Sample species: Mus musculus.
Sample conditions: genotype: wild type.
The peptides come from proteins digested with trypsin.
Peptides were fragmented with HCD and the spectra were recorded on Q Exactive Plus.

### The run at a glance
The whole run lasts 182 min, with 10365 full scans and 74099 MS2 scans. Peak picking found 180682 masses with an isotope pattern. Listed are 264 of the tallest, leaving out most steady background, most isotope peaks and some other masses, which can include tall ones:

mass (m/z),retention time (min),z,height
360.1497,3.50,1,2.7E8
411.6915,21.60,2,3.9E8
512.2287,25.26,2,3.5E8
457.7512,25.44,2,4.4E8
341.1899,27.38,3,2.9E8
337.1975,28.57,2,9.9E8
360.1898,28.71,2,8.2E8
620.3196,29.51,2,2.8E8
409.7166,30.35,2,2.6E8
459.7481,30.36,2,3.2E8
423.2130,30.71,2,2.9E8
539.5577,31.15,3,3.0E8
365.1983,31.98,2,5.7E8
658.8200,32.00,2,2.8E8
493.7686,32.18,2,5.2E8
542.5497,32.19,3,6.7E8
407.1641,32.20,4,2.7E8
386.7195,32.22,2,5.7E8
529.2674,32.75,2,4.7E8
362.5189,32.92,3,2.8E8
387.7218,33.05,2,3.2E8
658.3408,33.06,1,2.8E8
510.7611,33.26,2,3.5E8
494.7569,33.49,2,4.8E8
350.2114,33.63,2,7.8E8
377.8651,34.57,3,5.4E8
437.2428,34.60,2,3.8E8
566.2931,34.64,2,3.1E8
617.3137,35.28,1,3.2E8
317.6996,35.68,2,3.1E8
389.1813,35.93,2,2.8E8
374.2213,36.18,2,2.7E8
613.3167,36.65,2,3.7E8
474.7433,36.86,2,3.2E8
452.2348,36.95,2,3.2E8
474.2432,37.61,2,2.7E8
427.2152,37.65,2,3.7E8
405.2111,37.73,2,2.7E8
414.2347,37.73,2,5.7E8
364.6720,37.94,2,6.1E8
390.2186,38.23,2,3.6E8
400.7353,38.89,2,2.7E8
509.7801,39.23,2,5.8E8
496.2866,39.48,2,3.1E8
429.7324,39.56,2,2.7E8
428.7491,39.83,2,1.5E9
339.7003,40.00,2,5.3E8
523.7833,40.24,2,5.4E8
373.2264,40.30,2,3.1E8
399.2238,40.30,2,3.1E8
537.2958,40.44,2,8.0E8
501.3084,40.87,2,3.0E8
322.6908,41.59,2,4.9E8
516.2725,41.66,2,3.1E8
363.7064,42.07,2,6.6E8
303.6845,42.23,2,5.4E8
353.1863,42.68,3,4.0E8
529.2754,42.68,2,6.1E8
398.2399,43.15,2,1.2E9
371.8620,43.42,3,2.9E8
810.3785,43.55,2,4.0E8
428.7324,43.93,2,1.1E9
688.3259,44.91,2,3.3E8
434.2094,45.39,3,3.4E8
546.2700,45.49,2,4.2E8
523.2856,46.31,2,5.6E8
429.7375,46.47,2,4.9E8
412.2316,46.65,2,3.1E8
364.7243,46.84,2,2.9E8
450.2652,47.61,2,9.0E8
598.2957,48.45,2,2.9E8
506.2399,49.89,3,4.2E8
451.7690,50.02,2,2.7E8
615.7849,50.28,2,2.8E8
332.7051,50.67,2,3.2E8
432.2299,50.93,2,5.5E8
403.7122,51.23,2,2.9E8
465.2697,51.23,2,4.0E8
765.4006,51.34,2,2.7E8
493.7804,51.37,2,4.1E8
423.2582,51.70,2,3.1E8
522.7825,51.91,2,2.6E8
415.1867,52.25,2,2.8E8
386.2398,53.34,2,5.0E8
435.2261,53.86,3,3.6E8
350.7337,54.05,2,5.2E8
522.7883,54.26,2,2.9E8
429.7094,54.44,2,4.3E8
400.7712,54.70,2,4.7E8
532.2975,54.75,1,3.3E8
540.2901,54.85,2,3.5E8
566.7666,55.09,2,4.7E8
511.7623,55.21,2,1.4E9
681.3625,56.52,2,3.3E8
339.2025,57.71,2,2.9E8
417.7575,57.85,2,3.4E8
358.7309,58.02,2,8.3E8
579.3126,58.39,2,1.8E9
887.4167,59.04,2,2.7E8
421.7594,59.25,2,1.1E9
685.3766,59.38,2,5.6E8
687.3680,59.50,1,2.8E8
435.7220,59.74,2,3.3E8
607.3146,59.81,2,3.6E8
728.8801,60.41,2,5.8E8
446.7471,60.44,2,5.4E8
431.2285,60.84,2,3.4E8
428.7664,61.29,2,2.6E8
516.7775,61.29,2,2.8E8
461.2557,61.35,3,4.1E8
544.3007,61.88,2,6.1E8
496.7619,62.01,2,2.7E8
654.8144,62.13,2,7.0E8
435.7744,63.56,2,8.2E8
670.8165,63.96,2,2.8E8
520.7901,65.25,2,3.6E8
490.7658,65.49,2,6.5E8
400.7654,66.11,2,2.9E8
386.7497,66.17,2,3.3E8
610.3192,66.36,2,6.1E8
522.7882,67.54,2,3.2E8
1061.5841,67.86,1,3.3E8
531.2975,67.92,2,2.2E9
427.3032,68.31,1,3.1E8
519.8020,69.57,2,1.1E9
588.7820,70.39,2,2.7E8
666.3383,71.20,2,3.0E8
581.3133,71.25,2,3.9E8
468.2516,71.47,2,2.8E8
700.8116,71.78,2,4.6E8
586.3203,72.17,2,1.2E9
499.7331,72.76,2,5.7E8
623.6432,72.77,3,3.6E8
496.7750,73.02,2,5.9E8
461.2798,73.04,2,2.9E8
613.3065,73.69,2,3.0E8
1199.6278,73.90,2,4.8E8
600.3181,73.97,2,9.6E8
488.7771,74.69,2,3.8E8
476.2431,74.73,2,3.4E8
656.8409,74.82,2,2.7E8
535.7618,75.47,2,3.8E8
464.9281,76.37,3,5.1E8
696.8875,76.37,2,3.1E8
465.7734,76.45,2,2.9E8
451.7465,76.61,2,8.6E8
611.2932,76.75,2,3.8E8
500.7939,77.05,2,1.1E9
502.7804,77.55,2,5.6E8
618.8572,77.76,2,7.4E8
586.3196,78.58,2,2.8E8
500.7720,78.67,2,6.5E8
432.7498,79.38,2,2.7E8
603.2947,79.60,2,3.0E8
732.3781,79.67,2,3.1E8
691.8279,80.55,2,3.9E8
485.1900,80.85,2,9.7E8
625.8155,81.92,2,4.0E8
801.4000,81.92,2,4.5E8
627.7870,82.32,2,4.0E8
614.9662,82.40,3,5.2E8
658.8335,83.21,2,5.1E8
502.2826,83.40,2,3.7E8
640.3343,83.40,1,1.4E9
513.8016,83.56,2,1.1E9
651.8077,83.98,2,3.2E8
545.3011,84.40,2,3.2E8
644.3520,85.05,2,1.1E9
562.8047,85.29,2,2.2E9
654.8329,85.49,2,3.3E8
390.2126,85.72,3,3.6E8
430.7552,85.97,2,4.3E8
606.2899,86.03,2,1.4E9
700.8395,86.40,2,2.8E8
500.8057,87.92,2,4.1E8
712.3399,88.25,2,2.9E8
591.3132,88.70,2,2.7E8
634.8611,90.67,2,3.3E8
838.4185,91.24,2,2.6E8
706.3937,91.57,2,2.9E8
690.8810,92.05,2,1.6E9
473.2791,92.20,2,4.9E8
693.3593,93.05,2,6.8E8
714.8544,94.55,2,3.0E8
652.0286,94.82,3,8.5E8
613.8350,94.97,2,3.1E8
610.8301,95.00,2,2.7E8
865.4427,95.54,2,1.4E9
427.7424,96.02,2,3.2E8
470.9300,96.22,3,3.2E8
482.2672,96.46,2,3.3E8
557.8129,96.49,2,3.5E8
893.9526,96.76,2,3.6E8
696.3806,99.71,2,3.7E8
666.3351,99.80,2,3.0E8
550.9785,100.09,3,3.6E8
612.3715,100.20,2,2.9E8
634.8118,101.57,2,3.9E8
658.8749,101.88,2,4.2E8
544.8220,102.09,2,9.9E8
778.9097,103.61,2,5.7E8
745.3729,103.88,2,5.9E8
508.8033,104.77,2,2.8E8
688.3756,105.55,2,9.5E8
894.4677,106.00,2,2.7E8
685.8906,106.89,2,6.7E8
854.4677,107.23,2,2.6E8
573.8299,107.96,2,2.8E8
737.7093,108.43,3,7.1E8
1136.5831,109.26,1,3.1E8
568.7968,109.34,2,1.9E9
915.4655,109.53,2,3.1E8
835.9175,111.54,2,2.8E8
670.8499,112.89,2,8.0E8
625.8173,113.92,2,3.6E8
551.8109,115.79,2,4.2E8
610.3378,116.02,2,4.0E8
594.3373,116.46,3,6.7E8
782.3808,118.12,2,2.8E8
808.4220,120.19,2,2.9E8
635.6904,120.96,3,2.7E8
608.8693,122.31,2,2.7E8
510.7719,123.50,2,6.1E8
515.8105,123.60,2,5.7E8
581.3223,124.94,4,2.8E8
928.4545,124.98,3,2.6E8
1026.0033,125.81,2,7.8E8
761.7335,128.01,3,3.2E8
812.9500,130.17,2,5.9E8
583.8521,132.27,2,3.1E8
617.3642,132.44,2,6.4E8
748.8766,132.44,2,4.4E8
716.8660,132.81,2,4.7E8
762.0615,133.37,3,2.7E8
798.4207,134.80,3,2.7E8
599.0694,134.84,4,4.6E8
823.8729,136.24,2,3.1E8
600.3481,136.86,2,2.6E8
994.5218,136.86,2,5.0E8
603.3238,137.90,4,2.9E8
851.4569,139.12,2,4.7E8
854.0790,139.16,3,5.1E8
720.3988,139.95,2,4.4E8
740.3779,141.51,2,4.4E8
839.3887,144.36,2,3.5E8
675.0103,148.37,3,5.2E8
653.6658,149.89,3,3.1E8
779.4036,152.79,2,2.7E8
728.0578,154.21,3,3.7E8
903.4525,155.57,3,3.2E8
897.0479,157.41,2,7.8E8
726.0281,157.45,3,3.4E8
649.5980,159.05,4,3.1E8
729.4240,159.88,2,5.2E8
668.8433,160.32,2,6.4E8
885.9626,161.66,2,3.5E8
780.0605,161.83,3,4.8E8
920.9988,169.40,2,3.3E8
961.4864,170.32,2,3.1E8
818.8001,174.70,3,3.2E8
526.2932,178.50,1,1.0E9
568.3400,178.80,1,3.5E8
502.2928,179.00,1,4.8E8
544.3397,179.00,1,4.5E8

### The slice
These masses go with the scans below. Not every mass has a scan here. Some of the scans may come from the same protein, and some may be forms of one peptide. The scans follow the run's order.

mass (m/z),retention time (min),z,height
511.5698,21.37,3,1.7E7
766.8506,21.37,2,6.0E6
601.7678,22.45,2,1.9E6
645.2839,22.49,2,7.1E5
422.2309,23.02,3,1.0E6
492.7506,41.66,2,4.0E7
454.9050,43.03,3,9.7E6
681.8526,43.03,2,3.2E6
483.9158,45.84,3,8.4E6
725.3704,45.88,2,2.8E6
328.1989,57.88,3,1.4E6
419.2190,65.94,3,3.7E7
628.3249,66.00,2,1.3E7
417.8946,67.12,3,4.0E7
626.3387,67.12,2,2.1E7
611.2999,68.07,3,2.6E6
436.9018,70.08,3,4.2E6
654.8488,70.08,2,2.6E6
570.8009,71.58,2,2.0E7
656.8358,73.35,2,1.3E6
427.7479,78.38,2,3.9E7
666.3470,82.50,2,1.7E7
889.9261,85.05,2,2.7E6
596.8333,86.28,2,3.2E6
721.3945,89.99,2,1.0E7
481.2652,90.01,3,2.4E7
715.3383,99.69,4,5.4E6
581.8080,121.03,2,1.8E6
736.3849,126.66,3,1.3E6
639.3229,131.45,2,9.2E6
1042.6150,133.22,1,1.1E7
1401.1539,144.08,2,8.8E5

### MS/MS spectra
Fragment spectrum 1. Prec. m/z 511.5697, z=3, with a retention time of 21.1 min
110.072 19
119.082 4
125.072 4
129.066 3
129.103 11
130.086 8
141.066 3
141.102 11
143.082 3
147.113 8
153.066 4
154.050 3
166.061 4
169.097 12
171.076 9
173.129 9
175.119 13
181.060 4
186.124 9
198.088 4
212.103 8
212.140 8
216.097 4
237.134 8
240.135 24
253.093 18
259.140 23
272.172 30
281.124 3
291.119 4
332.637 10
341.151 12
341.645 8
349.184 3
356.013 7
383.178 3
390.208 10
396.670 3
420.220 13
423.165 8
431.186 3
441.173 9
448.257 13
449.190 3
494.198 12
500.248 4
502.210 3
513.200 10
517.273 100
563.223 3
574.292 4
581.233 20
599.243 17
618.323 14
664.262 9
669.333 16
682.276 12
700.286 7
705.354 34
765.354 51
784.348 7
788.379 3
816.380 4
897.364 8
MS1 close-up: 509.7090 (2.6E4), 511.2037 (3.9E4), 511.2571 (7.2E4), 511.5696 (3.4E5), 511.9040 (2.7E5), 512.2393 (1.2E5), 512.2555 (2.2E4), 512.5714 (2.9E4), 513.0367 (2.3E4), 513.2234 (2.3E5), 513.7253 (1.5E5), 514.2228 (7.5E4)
Suggested sequence: HDTSASTQSTPASSR, probability 0.99
Source protein: Spectrin beta chain, non-erythrocytic 1 (Sptbn1, Q62261)
Explained peaks: 110.072 is imm H, 141.102 is int. PA-CO, 169.097 is int. PA, 175.119 is y1, 198.088 is int. QS-H2O, 216.097 is int. QS, 253.093 is b2, 259.140 is y5^2, 291.119 is b6-H2O^2, 341.645 is b7-H2O^2, 349.184 is y3, 420.220 is y4, 423.165 is b4-H2O, 441.173 is b4, 449.190 is b9-H2O^2, 494.198 is b5-H2O, 500.248 is y5-NH3, 517.273 is y5, 581.233 is b6-H2O, 599.243 is b6, 618.323 is y6, 682.276 is b7-H2O, 700.286 is b7, 705.354 is y7, 816.380 is y8-NH3, 897.364 is b9-H2O

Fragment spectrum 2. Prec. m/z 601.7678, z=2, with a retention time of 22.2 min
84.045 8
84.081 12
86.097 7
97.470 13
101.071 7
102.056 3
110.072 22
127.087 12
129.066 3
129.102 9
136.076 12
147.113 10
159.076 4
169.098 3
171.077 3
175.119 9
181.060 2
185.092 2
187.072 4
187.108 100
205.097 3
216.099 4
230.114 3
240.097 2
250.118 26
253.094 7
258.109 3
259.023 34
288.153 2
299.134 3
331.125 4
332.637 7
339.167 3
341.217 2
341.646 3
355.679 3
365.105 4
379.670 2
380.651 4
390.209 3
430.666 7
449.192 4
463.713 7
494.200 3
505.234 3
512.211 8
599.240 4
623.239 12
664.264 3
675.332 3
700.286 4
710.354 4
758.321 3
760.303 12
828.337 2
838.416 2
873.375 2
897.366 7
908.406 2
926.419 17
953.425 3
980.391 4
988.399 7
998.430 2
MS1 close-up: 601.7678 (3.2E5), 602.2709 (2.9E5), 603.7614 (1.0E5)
Relative to scan 1, this peptide measures about 330.17 Da lighter. Shared peaks include that scan's b2, b6 and b7. Moved by the same mass: that scan's y5 to 187.108 (y2 here), y6 to 288.153 (y3 here).
Suggested sequence: HDTSASTQSTPA, probability 0.99
Source protein: Spectrin beta chain, non-erythrocytic 1 (Sptbn1, Q62261)
Explained peaks: 84.045 is imm Q-NH3, 101.071 is imm Q, 110.072 is imm H, 169.098 is y2-H2O, 187.108 is y2, 253.094 is b2, 288.153 is y3, 341.646 is b7-H2O^2, 449.192 is b9-H2O^2, 494.200 is b5-H2O, 512.211 is b5, 599.240 is b6, 700.286 is b7, 828.337 is b8, 897.366 is b9-H2O, 998.430 is b10-H2O

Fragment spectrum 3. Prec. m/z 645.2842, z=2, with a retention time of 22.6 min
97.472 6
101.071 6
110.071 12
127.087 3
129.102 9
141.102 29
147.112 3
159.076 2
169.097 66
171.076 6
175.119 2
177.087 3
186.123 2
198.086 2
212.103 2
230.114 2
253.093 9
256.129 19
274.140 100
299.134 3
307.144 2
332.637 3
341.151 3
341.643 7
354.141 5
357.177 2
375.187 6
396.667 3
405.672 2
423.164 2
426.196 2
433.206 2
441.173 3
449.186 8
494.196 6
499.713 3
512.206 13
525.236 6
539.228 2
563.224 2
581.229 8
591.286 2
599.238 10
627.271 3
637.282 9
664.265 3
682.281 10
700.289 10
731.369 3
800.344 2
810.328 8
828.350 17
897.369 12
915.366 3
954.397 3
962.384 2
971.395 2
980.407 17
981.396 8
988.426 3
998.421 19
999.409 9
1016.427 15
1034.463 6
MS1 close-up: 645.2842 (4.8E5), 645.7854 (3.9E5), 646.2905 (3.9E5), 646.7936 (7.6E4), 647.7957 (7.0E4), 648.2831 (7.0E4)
Compared with scan 2, this peptide measures about 87.03 Da heavier. Shared peaks include that scan's b2, b5, b6, b7 and b8. Moved by the same mass: that scan's y2 to 274.140 (y3 here), y3 to 375.187 (y4 here).
Suggested sequence: HDTSASTQSTPAS, probability 0.99
Source protein: Spectrin beta chain, non-erythrocytic 1 (Sptbn1, Q62261)
Explained peaks: 101.071 is imm Q, 110.071 is imm H, 141.102 is int. PA-CO, 159.076 is y2-H2O, 169.097 is int. PA, 177.087 is y2, 212.103 is int. TQ-H2O, 230.114 is int. TQ, 253.093 is b2, 256.129 is y3-H2O, 274.140 is y3, 341.643 is b7-H2O^2, 354.141 is b3, 357.177 is y4-H2O, 375.187 is y4, 405.672 is b8-H2O^2, 423.164 is b4-H2O, 441.173 is b4, 449.186 is b9-H2O^2, 494.196 is b5-H2O, 499.713 is b10-H2O^2, 512.206 is b5, 581.229 is b6-H2O, 599.238 is b6, 682.281 is b7-H2O, 700.289 is b7, 828.350 is b8, 897.369 is b9-H2O, 988.426 is a10, 998.421 is b10-H2O, 999.409 is b10-NH3, 1016.427 is b10

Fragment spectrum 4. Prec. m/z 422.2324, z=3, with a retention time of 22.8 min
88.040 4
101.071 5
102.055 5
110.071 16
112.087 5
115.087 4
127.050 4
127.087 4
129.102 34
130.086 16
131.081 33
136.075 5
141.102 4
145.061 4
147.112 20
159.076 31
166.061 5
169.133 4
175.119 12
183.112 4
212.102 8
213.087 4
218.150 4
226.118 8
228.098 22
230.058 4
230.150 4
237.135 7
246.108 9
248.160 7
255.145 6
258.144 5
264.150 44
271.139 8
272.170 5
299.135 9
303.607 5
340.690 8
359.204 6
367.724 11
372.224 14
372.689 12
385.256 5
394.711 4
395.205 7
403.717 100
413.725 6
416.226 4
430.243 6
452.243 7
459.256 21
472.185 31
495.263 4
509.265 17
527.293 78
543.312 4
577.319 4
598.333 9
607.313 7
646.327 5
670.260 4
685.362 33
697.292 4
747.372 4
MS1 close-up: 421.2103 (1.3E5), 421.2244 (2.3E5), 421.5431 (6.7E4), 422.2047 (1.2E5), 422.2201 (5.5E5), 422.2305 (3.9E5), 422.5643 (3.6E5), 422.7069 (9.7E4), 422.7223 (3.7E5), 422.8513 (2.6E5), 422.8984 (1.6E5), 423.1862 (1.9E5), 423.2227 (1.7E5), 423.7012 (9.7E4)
Suggested sequence: RRPPSPDPNTK, probability 0.90
Source protein: Spectrin beta chain, non-erythrocytic 1 (Sptbn1, Q62261)
Explained peaks: 88.040 is imm D, 112.087 is imm R-NH3, 129.102 is y1-H2O, 130.086 is y1-NH3, 147.112 is y1, 230.150 is y2-H2O, 248.160 is y2, 394.711 is b7-H2O^2, 395.205 is b7-NH3^2, 403.717 is b7^2, 416.226 is precursor-H2O^3, 452.243 is b8^2, 459.256 is y4, 509.265 is b9^2, 577.319 is b5-NH3
Probable co-eluting peptide: SASAPASPR, charge 2, m/z 422.22; its peaks: 159.076 is b2, 175.119 is y1, 246.108 is b3, 272.170 is y2, 359.204 is y3, 430.243 is y4, 527.293 is y5, 598.333 is y6, 685.362 is y7

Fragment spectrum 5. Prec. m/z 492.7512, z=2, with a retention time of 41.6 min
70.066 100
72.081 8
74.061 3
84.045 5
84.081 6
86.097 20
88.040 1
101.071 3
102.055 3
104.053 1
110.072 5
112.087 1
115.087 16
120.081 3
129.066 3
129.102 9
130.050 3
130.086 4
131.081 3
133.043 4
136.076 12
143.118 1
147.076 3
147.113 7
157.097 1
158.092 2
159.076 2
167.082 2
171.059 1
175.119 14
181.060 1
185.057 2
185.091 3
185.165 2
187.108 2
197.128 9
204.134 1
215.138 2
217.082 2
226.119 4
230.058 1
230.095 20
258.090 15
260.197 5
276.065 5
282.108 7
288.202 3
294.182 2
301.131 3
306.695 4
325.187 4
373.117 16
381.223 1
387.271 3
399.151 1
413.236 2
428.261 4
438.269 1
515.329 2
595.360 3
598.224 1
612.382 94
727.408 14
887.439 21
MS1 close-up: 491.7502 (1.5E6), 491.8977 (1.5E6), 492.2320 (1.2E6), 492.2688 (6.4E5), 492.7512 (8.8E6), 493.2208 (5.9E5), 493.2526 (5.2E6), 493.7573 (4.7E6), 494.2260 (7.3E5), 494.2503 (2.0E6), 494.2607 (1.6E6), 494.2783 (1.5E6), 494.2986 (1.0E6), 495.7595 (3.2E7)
Suggested sequence: PC[Carbamidomethyl]DPQVIR, probability 0.99
Source protein: Spectrin beta chain, non-erythrocytic 1 (Sptbn1, Q62261)
Explained peaks: 70.066 is imm P, 72.081 is imm V, 84.045 is imm Q-NH3, 86.097 is imm L/I, 88.040 is imm D, 101.071 is imm Q, 112.087 is imm R-NH3, 133.043 is imm C(cam), 158.092 is y1-NH3, 175.119 is y1, 226.119 is int. PQ, 230.095 is a2, 258.090 is b2, 276.065 is int. C[Carbamidomethyl]D, 288.202 is y2, 306.695 is y5^2, 325.187 is int. PQV, 373.117 is b3, 387.271 is y3, 438.269 is int. PQVI, 515.329 is y4, 595.360 is y5-NH3, 598.224 is b5, 612.382 is y5, 727.408 is y6, 887.439 is y7

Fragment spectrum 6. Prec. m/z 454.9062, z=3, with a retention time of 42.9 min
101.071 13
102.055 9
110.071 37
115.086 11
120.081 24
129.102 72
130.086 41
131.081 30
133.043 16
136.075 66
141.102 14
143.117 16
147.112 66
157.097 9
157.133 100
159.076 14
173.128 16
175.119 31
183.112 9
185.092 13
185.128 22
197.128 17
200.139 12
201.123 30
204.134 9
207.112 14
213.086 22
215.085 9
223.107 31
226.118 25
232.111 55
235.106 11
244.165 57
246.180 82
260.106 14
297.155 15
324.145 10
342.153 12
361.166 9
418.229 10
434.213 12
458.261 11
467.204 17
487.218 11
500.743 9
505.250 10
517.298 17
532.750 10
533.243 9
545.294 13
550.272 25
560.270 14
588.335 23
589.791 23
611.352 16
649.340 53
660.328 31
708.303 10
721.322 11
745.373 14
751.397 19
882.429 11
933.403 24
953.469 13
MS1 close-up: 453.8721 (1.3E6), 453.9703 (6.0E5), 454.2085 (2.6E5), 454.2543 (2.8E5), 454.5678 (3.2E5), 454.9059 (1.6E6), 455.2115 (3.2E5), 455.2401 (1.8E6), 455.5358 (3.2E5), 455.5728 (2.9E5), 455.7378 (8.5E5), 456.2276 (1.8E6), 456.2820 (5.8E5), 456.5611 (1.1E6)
Suggested sequence: ALPQAHAESPDVK, probability 0.99
Source protein: Spectrin beta chain, non-erythrocytic 1 (Sptbn1, Q62261)
Explained peaks: 101.071 is imm Q, 102.055 is imm E, 110.071 is imm H, 129.102 is y1-H2O, 130.086 is y1-NH3, 147.112 is y1, 157.133 is a2, 185.128 is b2, 246.180 is y2, 297.155 is int. PQA, 434.213 is int. PQAH, 458.261 is y4, 505.250 is int. PQAHA, 532.750 is y10-NH3^2, 545.294 is y5, 589.791 is y11^2, 745.373 is y7, 882.429 is y8, 953.469 is y9

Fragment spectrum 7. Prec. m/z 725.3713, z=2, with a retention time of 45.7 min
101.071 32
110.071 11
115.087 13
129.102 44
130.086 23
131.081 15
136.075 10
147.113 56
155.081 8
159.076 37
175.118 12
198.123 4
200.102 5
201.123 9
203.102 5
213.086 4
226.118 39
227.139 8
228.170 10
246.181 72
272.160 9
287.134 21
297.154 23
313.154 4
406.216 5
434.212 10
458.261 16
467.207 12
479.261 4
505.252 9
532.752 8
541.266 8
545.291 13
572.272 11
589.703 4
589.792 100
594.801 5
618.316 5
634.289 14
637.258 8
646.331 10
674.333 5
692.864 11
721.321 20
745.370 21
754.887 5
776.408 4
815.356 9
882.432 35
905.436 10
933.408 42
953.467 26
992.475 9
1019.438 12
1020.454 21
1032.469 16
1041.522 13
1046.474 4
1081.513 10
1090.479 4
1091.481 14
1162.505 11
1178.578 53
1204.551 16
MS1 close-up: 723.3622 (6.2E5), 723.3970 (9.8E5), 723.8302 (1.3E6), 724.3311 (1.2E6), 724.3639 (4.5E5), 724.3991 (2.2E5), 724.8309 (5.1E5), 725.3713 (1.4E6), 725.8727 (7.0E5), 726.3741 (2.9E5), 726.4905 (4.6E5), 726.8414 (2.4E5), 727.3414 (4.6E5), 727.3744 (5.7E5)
Relative to scan 6, this peptide measures about 87.03 Da heavier. The peaks in common include scan 6's y1, y2, y4, y5, y7, y8, y9 and y11^2. Shifted by that mass: scan 6's b2 to 272.160 (b3 here).
Suggested sequence: SALPQAHAESPDVK, probability 0.99
Source protein: Spectrin beta chain, non-erythrocytic 1 (Sptbn1, Q62261)
Explained peaks: 101.071 is imm Q, 110.071 is imm H, 129.102 is y1-H2O, 130.086 is y1-NH3, 131.081 is a2, 147.113 is y1, 159.076 is b2, 198.123 is int. PQ-CO, 200.102 is int. QA, 213.086 is int. PD, 226.118 is int. PQ, 228.170 is y2-H2O, 246.181 is y2, 272.160 is b3, 297.154 is int. PQA, 434.212 is int. PQAH, 458.261 is y4, 479.261 is b5-H2O, 505.252 is int. PQAHA, 532.752 is y10-NH3^2, 541.266 is y10^2, 545.291 is y5, 589.792 is y11^2, 634.289 is int. PQAHAE, 646.331 is y12^2, 674.333 is y6, 745.370 is y7, 776.408 is b8, 882.432 is y8, 905.436 is b9, 953.467 is y9, 992.475 is b10, 1081.513 is y10, 1178.578 is y11, 1204.551 is b12

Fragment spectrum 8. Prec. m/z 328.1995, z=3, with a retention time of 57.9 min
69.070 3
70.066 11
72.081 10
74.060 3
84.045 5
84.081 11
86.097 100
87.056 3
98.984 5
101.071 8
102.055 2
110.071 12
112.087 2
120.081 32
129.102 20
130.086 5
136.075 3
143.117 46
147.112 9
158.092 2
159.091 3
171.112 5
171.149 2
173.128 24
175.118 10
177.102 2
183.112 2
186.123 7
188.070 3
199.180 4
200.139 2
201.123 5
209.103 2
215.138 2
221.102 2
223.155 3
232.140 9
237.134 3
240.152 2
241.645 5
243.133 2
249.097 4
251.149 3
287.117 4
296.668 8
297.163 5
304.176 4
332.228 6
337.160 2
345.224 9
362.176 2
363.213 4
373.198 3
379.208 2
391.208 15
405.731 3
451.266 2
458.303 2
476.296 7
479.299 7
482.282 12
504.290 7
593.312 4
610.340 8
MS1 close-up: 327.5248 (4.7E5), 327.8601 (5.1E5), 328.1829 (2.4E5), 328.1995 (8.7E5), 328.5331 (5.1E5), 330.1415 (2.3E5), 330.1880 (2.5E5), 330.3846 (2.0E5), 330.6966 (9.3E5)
Suggested sequence: RFSLFGKK, probability 0.99
Source protein: Spectrin beta chain, non-erythrocytic 1 (Sptbn1, Q62261)
Explained peaks: 74.060 is y1^2, 84.081 is imm K-NH3, 86.097 is imm L/I, 112.087 is imm R-NH3, 120.081 is imm F, 129.102 is y1-H2O, 130.086 is y1-NH3, 147.112 is y1, 240.152 is y4^2, 304.176 is b2, 332.228 is y3, 363.213 is a3, 373.198 is b3-H2O, 391.208 is b3, 476.296 is a4, 479.299 is y4, 504.290 is b4

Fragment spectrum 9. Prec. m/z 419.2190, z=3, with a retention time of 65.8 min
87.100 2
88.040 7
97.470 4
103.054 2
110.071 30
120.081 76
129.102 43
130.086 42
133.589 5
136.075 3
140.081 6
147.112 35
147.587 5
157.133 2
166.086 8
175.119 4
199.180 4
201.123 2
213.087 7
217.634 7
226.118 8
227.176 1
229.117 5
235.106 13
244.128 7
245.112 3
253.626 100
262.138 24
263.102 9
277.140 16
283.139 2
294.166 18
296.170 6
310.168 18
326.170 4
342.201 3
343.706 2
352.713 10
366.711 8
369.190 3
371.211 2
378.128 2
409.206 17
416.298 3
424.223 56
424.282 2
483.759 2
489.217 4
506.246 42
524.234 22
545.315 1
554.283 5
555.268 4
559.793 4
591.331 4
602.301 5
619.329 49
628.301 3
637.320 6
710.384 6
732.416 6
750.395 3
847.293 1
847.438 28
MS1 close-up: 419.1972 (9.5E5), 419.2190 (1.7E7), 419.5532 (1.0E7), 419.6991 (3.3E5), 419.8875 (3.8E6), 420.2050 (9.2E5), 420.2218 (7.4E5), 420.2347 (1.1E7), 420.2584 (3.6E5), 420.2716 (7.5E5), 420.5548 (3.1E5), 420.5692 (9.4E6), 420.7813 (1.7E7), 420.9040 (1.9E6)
Suggested sequence: HRPDLIDFDK, probability 0.99
Source protein: Spectrin beta chain, non-erythrocytic 1 (Sptbn1, Q62261) (or a close relative)
Explained peaks: 88.040 is imm D, 110.071 is imm H, 120.081 is imm F, 129.102 is y1-H2O, 130.086 is y1-NH3, 147.112 is y1, 147.587 is b2^2, 199.180 is int. LI-CO, 201.123 is int. DL-CO, 213.087 is int. PD, 227.176 is int. LI, 229.117 is int. DL, 235.106 is int. DF-CO, 244.128 is y2-H2O, 245.112 is y2-NH3, 253.626 is b4^2, 262.138 is y2, 263.102 is int. DF, 277.140 is b2-NH3, 294.166 is b2, 310.168 is b5^2, 326.170 is int. PDL, 342.201 is int. DLI, 366.711 is b6^2, 369.190 is int. RPD, 378.128 is int. DFD, 409.206 is y3, 424.223 is b7^2, 489.217 is b4-NH3, 506.246 is b4, 524.234 is y4, 554.283 is int. PDLID, 555.268 is b9^2, 559.793 is y9^2, 591.331 is a5, 602.301 is b5-NH3, 619.329 is b5, 637.320 is y5, 732.416 is b6, 750.395 is y6, 847.438 is b7

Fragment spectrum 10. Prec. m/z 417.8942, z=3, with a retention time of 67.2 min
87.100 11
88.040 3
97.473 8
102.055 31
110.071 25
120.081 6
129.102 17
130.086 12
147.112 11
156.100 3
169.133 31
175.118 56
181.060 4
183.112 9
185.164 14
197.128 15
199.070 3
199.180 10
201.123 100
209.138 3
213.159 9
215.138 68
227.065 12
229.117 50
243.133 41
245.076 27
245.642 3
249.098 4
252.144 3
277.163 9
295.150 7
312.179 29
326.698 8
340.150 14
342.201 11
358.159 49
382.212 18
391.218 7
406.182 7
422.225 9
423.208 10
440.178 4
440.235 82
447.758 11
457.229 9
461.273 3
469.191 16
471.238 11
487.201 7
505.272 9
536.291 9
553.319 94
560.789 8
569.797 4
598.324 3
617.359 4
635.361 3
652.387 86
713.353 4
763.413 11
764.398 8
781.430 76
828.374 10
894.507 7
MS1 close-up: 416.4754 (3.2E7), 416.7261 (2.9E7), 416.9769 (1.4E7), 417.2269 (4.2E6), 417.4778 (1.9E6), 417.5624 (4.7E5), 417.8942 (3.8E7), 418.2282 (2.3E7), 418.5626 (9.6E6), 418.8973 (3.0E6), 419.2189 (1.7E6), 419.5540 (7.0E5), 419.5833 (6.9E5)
Suggested sequence: LEDLEVIQHR, probability 0.99
Source protein: Spectrin beta chain, non-erythrocytic 1 (Sptbn1, Q62261)
Explained peaks: 88.040 is imm D, 102.055 is imm E, 110.071 is imm H, 175.118 is y1, 185.164 is int. VI-CO, 201.123 is int. DL-CO, 213.159 is int. VI, 215.138 is a2, 227.065 is int. ED-H2O, 229.117 is int. DL, 243.133 is b2, 245.076 is int. ED, 277.163 is y4^2, 295.150 is y2-NH3, 312.179 is y2, 326.698 is y5^2, 340.150 is b3-H2O, 342.201 is int. LEV, 358.159 is b3, 382.212 is y6-H2O^2, 391.218 is y6^2, 422.225 is y3-H2O, 423.208 is y3-NH3, 440.235 is y3, 447.758 is y7^2, 457.229 is int. DLEV, 487.201 is int. EDLE, 505.272 is y8^2, 536.291 is y4-NH3, 553.319 is y4, 560.789 is y9-H2O^2, 569.797 is y9^2, 635.361 is y5-NH3, 652.387 is y5, 763.413 is y6-H2O, 764.398 is y6-NH3, 781.430 is y6, 894.507 is y7

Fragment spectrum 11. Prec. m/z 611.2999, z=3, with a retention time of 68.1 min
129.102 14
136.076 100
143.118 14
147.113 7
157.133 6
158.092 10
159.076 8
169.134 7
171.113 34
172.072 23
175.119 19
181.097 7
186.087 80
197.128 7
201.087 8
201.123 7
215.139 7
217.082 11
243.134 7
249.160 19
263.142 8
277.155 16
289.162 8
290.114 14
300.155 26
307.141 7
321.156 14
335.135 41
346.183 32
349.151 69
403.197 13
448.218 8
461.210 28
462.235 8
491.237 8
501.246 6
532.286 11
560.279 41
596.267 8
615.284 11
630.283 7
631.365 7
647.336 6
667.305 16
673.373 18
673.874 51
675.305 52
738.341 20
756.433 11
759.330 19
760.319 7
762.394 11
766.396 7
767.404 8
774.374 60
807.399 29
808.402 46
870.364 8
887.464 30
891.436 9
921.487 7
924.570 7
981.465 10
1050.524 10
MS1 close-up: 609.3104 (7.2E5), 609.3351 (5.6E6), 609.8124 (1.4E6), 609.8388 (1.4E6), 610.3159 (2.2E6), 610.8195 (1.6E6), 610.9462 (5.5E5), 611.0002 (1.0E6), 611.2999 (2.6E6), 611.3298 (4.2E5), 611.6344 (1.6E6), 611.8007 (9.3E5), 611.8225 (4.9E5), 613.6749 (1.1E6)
Suggested sequence: KH[Carbamidomethyl]EAIETDIAAYEER, probability 0.25
Source protein: Spectrin beta chain, non-erythrocytic 1 (Sptbn1, Q62261), if the peptide is right
Explained peaks: 136.076 is imm Y, 158.092 is y1-NH3, 175.119 is y1, 491.237 is b8^2, 596.267 is y4, 667.305 is y5, 738.341 is y6, 981.465 is b8

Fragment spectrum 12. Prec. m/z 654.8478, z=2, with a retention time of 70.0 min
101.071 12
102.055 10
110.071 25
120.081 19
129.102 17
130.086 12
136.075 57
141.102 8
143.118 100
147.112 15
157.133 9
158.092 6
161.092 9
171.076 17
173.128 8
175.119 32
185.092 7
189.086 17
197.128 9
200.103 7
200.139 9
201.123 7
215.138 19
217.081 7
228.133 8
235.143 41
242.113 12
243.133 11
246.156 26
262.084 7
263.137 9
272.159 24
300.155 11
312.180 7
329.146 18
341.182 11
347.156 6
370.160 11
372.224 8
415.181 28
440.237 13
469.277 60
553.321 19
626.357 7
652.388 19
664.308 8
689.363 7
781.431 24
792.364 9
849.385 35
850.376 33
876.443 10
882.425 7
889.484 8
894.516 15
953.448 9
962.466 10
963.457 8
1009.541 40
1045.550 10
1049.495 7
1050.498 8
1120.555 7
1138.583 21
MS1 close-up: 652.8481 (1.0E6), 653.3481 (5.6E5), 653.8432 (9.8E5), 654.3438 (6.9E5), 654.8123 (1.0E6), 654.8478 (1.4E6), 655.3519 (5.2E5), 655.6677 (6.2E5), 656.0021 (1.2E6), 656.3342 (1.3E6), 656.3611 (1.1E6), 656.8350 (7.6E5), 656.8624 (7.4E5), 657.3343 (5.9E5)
Compared with scan 10, this peptide measures about 57.02 Da heavier. Shared peaks include that scan's y1, y2, y3, y4, y5, y6 and y7. Moved by the same mass: that scan's b2 to 300.155, b3 to 415.181.
Suggested sequence: [Carbamidomethyl]-LEDLEVIQHR, probability 0.85
Source protein: Spectrin beta chain, non-erythrocytic 1 (Sptbn1, Q62261)
Explained peaks: 101.071 is imm Q, 102.055 is imm E, 110.071 is imm H, 143.118 is a1, 158.092 is y1-NH3, 175.119 is y1, 272.159 is a2, 300.155 is b2, 312.180 is y2, 415.181 is b3, 440.237 is y3, 553.321 is y4, 652.388 is y5, 781.431 is y6, 894.516 is y7, 1009.541 is y8, 1138.583 is y9

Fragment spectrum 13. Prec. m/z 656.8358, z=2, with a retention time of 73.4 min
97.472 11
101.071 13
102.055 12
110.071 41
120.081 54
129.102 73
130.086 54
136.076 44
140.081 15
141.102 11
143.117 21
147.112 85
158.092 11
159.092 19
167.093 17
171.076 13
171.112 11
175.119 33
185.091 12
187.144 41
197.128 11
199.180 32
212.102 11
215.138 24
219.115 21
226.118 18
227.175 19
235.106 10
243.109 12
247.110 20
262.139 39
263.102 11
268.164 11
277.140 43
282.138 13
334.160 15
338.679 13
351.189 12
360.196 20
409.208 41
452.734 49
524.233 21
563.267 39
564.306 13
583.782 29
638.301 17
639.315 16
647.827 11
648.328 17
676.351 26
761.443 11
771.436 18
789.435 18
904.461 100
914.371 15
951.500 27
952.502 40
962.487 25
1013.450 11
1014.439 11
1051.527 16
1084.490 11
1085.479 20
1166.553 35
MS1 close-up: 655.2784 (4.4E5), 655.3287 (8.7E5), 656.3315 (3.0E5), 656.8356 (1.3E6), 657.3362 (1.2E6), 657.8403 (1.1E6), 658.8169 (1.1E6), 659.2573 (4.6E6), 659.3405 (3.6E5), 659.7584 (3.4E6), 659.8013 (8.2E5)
Suggested sequence: H[Carbamidomethyl]RPDLIDFDK, probability 0.50 or [Carbamidomethyl]-HRPDLIDFDK, probability 0.25
Source protein: Spectrin beta chain, non-erythrocytic 1 (Sptbn1, Q62261) (or a close relative), if the peptide is right
Explained peaks (top candidate): 110.071 is imm H, 120.081 is imm F, 129.102 is y1-H2O, 130.086 is y1-NH3, 147.112 is y1, 167.093 is a1, 199.180 is int. LI-CO, 227.175 is int. LI, 235.106 is int. DF-CO, 262.139 is y2, 263.102 is int. DF, 334.160 is b2-NH3, 338.679 is b5^2, 351.189 is b2, 409.208 is y3, 452.734 is b7^2, 524.233 is y4, 563.267 is b4, 583.782 is b9^2, 647.827 is precursor-H2O^2, 648.328 is precursor-H2O^2 13C, 676.351 is b5, 761.443 is a6, 789.435 is b6, 904.461 is b7, 962.487 is y8, 1051.527 is b8, 1166.553 is b9

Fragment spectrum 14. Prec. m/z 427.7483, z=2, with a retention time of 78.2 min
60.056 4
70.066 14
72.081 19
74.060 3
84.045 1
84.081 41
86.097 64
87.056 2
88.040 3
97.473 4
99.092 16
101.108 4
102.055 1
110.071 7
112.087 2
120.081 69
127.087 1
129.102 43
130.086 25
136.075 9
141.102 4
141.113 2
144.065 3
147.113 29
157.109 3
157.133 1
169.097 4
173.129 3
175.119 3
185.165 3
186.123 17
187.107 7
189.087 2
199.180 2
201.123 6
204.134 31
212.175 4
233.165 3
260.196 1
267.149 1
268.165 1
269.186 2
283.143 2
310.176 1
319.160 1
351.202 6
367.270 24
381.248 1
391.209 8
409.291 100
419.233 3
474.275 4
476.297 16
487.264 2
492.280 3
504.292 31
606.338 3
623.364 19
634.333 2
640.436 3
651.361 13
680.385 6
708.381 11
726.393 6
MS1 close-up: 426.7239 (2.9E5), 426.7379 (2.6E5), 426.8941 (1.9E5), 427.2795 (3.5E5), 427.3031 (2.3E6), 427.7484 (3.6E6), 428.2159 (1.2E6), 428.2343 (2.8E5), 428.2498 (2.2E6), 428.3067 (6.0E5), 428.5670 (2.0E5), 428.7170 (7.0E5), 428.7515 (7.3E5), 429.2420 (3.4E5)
Relative to scan 8, this peptide measures about 128.09 Da lighter. Shared peaks include scan 8's b3, b4 and y1. Moved by the same mass: scan 8's y3 to 204.134 (y2 here), y4 to 351.202 (y3 here).
Suggested sequence: RFSLFGK, probability 0.98
Source protein: Spectrin beta chain, non-erythrocytic 1 (Sptbn1, Q62261) (or a close relative)
Explained peaks: 84.081 is imm K-NH3, 86.097 is imm L/I, 101.108 is imm K, 112.087 is imm R-NH3, 120.081 is imm F, 129.102 is y1-H2O, 130.086 is y1-NH3, 147.113 is y1, 173.129 is int. SL-CO, 186.123 is y2-H2O, 187.107 is y2-NH3, 201.123 is int. SL, 204.134 is y2, 351.202 is y3, 391.209 is b3, 419.233 is precursor-NH3^2, 476.297 is a4, 487.264 is b4-NH3, 504.292 is b4, 623.364 is a5, 634.333 is b5-NH3, 651.361 is b5, 680.385 is a6, 708.381 is b6

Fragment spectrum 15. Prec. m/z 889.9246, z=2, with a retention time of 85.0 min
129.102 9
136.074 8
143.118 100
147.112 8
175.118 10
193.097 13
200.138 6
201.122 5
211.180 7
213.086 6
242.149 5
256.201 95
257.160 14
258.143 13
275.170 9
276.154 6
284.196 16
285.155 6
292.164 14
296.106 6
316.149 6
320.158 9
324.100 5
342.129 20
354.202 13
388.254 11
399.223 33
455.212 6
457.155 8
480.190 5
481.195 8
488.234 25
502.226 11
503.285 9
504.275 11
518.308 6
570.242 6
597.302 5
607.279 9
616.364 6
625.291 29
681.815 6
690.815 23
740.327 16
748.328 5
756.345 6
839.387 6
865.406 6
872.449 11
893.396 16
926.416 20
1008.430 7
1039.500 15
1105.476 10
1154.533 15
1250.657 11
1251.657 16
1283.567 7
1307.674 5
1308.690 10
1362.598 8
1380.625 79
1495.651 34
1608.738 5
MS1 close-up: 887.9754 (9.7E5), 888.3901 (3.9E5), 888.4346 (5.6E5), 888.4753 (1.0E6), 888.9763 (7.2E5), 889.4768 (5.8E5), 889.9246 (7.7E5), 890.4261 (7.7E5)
Suggested sequence: [Carbamidomethyl]-LLDPEDISVDHPDEK, probability 0.80
Source protein: Spectrin beta chain, non-erythrocytic 1 (Sptbn1, Q62261), if the peptide is right
Explained peaks: 129.102 is y1-H2O, 143.118 is a1, 147.112 is y1, 201.122 is int. IS, 213.086 is int. DP, 256.201 is a2, 258.143 is y2-H2O, 276.154 is y2, 284.196 is b2, 316.149 is int. DIS, 342.129 is int. DPE, 399.223 is b3, 455.212 is int. LDPE, 457.155 is int. DPED, 488.234 is y4, 607.279 is y5-H2O, 625.291 is y5, 681.815 is y12-H2O^2, 690.815 is y12^2, 748.328 is y13^2, 839.387 is y7, 926.416 is y8, 1039.500 is y9, 1154.533 is y10, 1283.567 is y11, 1380.625 is y12, 1495.651 is y13, 1608.738 is y14

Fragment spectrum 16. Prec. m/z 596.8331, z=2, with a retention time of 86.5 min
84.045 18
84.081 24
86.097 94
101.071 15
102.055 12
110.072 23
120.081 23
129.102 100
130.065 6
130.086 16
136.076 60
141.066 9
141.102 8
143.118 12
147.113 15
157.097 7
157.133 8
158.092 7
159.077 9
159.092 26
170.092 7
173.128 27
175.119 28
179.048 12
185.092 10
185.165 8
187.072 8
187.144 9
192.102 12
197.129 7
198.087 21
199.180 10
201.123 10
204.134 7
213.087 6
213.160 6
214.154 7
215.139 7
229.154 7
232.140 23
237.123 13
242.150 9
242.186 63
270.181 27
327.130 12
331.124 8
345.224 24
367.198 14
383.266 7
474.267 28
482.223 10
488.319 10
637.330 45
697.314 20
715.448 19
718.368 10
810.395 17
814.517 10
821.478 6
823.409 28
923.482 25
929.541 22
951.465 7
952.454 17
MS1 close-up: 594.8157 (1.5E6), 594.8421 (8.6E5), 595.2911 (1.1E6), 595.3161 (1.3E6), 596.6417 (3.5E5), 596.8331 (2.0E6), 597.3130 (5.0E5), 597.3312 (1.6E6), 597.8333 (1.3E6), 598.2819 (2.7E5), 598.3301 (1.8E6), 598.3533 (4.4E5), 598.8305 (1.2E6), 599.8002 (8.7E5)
Suggested sequence: [Carbamidomethyl]-VLLLSQDYGK, probability 0.85
Source protein: Spectrin beta chain, non-erythrocytic 1 (Sptbn1, Q62261)
Explained peaks: 84.045 is imm Q-NH3, 84.081 is imm K-NH3, 86.097 is imm L/I, 101.071 is imm Q, 129.102 is a1, 130.086 is y1-NH3, 136.076 is imm Y, 147.113 is y1, 157.097 is b1, 173.128 is int. LS-CO, 201.123 is int. LS, 204.134 is y2, 242.186 is a2, 270.181 is b2, 331.124 is int. SQD, 367.198 is y3, 383.266 is b3, 482.223 is y4, 697.314 is y6, 810.395 is y7, 923.482 is y8

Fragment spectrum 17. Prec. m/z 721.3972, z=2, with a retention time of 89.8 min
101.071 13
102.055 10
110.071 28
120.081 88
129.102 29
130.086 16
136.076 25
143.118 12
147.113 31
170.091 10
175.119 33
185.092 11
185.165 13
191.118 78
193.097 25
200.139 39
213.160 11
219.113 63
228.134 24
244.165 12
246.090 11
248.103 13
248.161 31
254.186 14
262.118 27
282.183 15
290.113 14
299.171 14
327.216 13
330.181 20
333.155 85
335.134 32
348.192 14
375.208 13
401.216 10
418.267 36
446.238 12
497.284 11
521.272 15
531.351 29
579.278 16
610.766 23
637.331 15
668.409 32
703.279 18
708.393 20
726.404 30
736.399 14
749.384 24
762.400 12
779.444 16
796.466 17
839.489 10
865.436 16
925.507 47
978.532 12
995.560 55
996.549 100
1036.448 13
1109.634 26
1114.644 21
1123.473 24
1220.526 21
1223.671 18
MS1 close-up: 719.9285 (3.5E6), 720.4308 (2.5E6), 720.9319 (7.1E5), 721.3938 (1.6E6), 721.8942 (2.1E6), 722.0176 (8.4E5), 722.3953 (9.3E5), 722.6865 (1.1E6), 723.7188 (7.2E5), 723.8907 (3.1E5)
Suggested sequence: AFNLAEQHLGLTK, probability 0.99
Source protein: Spectrin beta chain, non-erythrocytic 1 (Sptbn1, Q62261)
Explained peaks: 101.071 is imm Q, 102.055 is imm E, 110.071 is imm H, 120.081 is imm F, 129.102 is y1-H2O, 130.086 is y1-NH3, 147.113 is y1, 191.118 is a2, 200.139 is int. NL-CO, 219.113 is b2, 228.134 is int. NL, 248.161 is y2, 262.118 is int. FN, 299.171 is int. NLA, 333.155 is b3, 418.267 is y4, 446.238 is b4, 531.351 is y5, 668.409 is y6, 779.444 is y7-NH3, 796.466 is y7, 925.507 is y8, 978.532 is y9-H2O, 996.549 is y9, 1109.634 is y10, 1223.671 is y11

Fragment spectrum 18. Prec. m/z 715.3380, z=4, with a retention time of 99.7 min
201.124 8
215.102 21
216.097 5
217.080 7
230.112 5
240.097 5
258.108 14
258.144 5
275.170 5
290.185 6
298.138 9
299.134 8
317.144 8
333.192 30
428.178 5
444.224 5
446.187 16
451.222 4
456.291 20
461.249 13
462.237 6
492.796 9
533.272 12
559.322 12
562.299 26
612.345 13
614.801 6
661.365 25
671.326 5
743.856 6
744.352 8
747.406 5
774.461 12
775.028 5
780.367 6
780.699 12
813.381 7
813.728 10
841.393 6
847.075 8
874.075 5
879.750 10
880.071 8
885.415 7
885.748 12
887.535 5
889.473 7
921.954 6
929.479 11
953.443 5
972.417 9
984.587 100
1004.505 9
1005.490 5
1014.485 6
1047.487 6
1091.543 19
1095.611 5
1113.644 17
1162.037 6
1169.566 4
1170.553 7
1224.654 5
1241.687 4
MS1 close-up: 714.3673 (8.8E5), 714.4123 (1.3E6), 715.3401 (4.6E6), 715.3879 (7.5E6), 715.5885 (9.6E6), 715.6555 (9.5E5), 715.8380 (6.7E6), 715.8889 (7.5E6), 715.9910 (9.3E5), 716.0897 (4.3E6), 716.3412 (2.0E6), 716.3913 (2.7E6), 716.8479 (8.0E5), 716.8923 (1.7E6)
Suggested sequence: unidentified

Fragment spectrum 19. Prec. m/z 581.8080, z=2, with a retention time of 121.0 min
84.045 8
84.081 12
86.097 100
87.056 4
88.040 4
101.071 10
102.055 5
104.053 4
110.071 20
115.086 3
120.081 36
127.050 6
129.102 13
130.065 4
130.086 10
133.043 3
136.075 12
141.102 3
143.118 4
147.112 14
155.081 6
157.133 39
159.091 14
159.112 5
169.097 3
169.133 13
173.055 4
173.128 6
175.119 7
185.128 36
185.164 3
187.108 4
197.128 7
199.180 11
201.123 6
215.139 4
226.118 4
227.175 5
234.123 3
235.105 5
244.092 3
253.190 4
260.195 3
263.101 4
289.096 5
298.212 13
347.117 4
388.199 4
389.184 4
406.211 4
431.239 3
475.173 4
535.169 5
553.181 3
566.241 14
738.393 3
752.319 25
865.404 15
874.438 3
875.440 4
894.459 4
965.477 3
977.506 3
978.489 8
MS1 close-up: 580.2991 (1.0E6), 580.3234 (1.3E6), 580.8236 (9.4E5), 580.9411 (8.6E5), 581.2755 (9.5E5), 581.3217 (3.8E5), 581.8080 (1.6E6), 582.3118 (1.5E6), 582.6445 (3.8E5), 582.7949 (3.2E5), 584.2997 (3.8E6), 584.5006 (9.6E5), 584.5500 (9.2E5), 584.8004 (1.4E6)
Suggested sequence: ALLLWC[Carbamidomethyl]QMK, probability 0.99
Source protein: Spectrin beta chain, non-erythrocytic 1 (Sptbn1, Q62261) (or a close relative)
Explained peaks: 84.045 is imm Q-NH3, 84.081 is imm K-NH3, 86.097 is imm L/I, 101.071 is imm Q, 104.053 is imm M, 129.102 is y1-H2O, 130.086 is y1-NH3, 133.043 is imm C(cam), 147.112 is y1, 157.133 is a2, 159.091 is imm W, 185.128 is b2, 199.180 is int. LL-CO, 227.175 is int. LL, 289.096 is int. C[Carbamidomethyl]Q, 298.212 is b3, 347.117 is int. WC[Carbamidomethyl], 388.199 is y3-H2O, 389.184 is y3-NH3, 406.211 is y3, 475.173 is int. WC[Carbamidomethyl]Q, 566.241 is y4, 752.319 is y5, 865.404 is y6, 978.489 is y7

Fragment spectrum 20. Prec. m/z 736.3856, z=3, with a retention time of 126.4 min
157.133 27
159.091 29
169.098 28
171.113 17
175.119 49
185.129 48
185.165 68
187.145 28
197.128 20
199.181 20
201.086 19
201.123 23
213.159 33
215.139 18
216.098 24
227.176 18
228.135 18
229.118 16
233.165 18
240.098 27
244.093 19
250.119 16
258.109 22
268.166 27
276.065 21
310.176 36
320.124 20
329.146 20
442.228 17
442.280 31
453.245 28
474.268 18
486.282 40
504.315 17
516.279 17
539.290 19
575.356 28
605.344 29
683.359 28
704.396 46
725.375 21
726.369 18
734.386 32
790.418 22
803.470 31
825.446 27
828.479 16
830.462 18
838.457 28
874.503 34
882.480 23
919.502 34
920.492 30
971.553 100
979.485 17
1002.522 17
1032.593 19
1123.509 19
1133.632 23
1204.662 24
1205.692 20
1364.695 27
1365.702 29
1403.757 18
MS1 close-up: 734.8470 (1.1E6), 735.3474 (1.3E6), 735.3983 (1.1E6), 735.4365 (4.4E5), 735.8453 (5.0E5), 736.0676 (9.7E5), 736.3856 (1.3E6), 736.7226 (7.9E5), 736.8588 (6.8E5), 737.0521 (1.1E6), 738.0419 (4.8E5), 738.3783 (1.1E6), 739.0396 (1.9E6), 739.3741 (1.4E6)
Suggested sequence: LVSQDNFGFDLPAVEAATK[Carbamidomethyl]K, probability 0.35
Source protein: Spectrin beta chain, non-erythrocytic 1 (Sptbn1, Q62261), if the peptide is right
Explained peaks: 185.165 is a2, 213.159 is b2, 268.166 is int. PAV, 320.124 is int. GFD, 486.282 is y9^2, 504.315 is y4, 575.356 is y5, 704.396 is y6, 803.470 is y7, 874.503 is y8, 971.553 is y9, 1123.509 is b10, 1403.757 is y13

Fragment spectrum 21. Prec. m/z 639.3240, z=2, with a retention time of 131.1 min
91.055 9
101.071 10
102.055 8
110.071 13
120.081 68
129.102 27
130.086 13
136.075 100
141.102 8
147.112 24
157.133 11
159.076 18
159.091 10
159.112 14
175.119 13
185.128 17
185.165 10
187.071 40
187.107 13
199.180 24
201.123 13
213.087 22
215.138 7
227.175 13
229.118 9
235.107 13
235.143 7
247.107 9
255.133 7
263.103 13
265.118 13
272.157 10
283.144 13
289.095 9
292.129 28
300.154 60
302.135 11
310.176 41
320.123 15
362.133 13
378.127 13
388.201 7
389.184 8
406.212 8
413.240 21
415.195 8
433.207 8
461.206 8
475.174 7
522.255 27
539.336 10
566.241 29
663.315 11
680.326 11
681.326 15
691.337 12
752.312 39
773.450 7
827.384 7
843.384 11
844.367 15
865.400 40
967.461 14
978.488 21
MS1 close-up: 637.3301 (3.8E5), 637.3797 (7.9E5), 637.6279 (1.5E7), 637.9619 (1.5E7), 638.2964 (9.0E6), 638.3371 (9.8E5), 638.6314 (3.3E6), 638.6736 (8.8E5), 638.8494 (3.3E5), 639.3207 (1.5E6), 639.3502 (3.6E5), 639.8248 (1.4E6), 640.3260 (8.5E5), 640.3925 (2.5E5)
Relative to scan 19, this peptide measures about 115.03 Da heavier. Shared peaks include that scan's y1, y3, y4, y5, y6 and y7. Shifted by that mass: that scan's b2 to 300.154 (b3 here), b3 to 413.240 (b4 here).
Suggested sequence: DALLLWC[Carbamidomethyl]QMK, probability 0.99
Source protein: Spectrin beta chain, non-erythrocytic 1 (Sptbn1, Q62261) (or a close relative)
Explained peaks: 101.071 is imm Q, 129.102 is y1-H2O, 130.086 is y1-NH3, 147.112 is y1, 159.076 is a2, 159.091 is imm W, 187.071 is b2, 272.157 is a3, 300.154 is b3, 388.201 is y3-H2O, 389.184 is y3-NH3, 406.212 is y3, 413.240 is b4, 433.207 is y6^2, 475.174 is int. WC[Carbamidomethyl]Q, 566.241 is y4, 752.312 is y5, 865.400 is y6, 978.488 is y7

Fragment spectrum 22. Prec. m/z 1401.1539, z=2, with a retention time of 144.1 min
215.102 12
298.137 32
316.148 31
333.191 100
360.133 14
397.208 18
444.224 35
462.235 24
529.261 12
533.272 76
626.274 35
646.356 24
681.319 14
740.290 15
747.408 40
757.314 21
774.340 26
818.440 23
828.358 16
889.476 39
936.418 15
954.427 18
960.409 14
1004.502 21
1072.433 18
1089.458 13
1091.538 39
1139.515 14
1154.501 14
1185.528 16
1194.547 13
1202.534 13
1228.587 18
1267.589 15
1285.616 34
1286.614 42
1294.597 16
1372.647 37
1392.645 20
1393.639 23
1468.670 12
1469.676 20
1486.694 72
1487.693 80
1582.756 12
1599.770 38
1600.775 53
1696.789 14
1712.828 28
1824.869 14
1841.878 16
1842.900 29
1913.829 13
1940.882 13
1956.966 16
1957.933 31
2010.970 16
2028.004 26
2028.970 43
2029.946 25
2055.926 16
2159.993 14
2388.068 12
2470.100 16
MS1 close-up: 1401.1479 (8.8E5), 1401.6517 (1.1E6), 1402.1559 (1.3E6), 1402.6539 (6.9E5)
Suggested sequence: VDTVNNMADELINSGHSDAATIAEWK, probability 0.99
Source protein: Spectrin beta chain, non-erythrocytic 1 (Sptbn1, Q62261)
Explained peaks: 215.102 is b2, 298.137 is b3-H2O, 316.148 is b3, 333.191 is y2, 360.133 is int. NNM, 397.208 is b4-H2O, 444.224 is y3-H2O, 462.235 is y3, 529.261 is b5, 533.272 is y4, 626.274 is b6-NH3, 646.356 is y5, 747.408 is y6, 757.314 is b7-NH3, 774.340 is b7, 818.440 is y7, 828.358 is b8-NH3, 889.476 is y8, 960.409 is b9, 1004.502 is y9, 1072.433 is b10-NH3, 1089.458 is b10, 1091.538 is y10, 1202.534 is b11, 1228.587 is y11, 1285.616 is y12, 1286.614 is y12 13C, 1372.647 is y13, 1392.645 is precursor-NH3^2, 1468.670 is y14-H2O, 1469.676 is y14-NH3, 1486.694 is y14, 1487.693 is y14 13C, 1582.756 is y15-NH3, 1599.770 is y15, 1600.775 is y15 13C, 1824.869 is y17-NH3

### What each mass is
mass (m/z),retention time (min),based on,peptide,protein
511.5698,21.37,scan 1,HDTSASTQSTPASSR,Sptbn1
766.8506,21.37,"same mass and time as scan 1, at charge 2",HDTSASTQSTPASSR,Sptbn1
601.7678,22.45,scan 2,HDTSASTQSTPA,Sptbn1
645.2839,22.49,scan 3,HDTSASTQSTPAS,Sptbn1
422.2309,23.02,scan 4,RRPPSPDPNTK,Sptbn1
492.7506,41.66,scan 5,PC[Carbamidomethyl]DPQVIR,Sptbn1
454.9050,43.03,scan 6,ALPQAHAESPDVK,Sptbn1
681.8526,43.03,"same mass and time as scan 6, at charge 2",ALPQAHAESPDVK,Sptbn1
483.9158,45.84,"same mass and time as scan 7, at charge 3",SALPQAHAESPDVK,Sptbn1
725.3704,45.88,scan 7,SALPQAHAESPDVK,Sptbn1
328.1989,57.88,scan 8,RFSLFGKK,Sptbn1
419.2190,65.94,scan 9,HRPDLIDFDK,Sptbn1 (or a close relative)
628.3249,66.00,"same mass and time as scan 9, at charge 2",HRPDLIDFDK,Sptbn1 (or a close relative)
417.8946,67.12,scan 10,LEDLEVIQHR,Sptbn1
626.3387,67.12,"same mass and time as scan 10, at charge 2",LEDLEVIQHR,Sptbn1
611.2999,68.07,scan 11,KH[Carbamidomethyl]EAIETDIAAYEER (only a guess),"Sptbn1, if the peptide is right"
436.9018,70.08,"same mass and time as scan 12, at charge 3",[Carbamidomethyl]-LEDLEVIQHR,Sptbn1
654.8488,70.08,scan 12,[Carbamidomethyl]-LEDLEVIQHR,Sptbn1
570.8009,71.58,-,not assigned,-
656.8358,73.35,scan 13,H[Carbamidomethyl]RPDLIDFDK (only a guess),"Sptbn1 (or a close relative), if the peptide is right"
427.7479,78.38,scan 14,RFSLFGK,Sptbn1 (or a close relative)
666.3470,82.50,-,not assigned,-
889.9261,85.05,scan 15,[Carbamidomethyl]-LLDPEDISVDHPDEK (uncertain),"Sptbn1, if the peptide is right"
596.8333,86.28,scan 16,[Carbamidomethyl]-VLLLSQDYGK,Sptbn1
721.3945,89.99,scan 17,AFNLAEQHLGLTK,Sptbn1
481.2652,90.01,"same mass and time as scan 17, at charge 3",AFNLAEQHLGLTK,Sptbn1
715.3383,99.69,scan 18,not assigned,-
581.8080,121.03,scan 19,ALLLWC[Carbamidomethyl]QMK,Sptbn1 (or a close relative)
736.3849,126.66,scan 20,LVSQDNFGFDLPAVEAATK[Carbamidomethyl]K (only a guess),"Sptbn1, if the peptide is right"
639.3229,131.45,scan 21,DALLLWC[Carbamidomethyl]QMK,Sptbn1 (or a close relative)
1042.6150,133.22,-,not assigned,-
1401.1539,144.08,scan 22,VDTVNNMADELINSGHSDAATIAEWK,Sptbn1

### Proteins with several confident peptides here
- Scans 1, 2, 3, 4, 5, 6, 7, 8, 9, 10, 12, 14, 16, 17, 19, 21 and 22: 16 peptides of Spectrin beta chain, non-erythrocytic 1 (Sptbn1, Q62261). These scans cover residues 177-186, 215-224, 237-249, 549-558, 603-610, 808-821, 881-890, 1755-1780, 2098-2108, 2310-2324 and 2355-2362 of its 2363 residues. 4 of the peptides could also come from a close relative. Scans 11, 13, 15 and 20 may belong here too.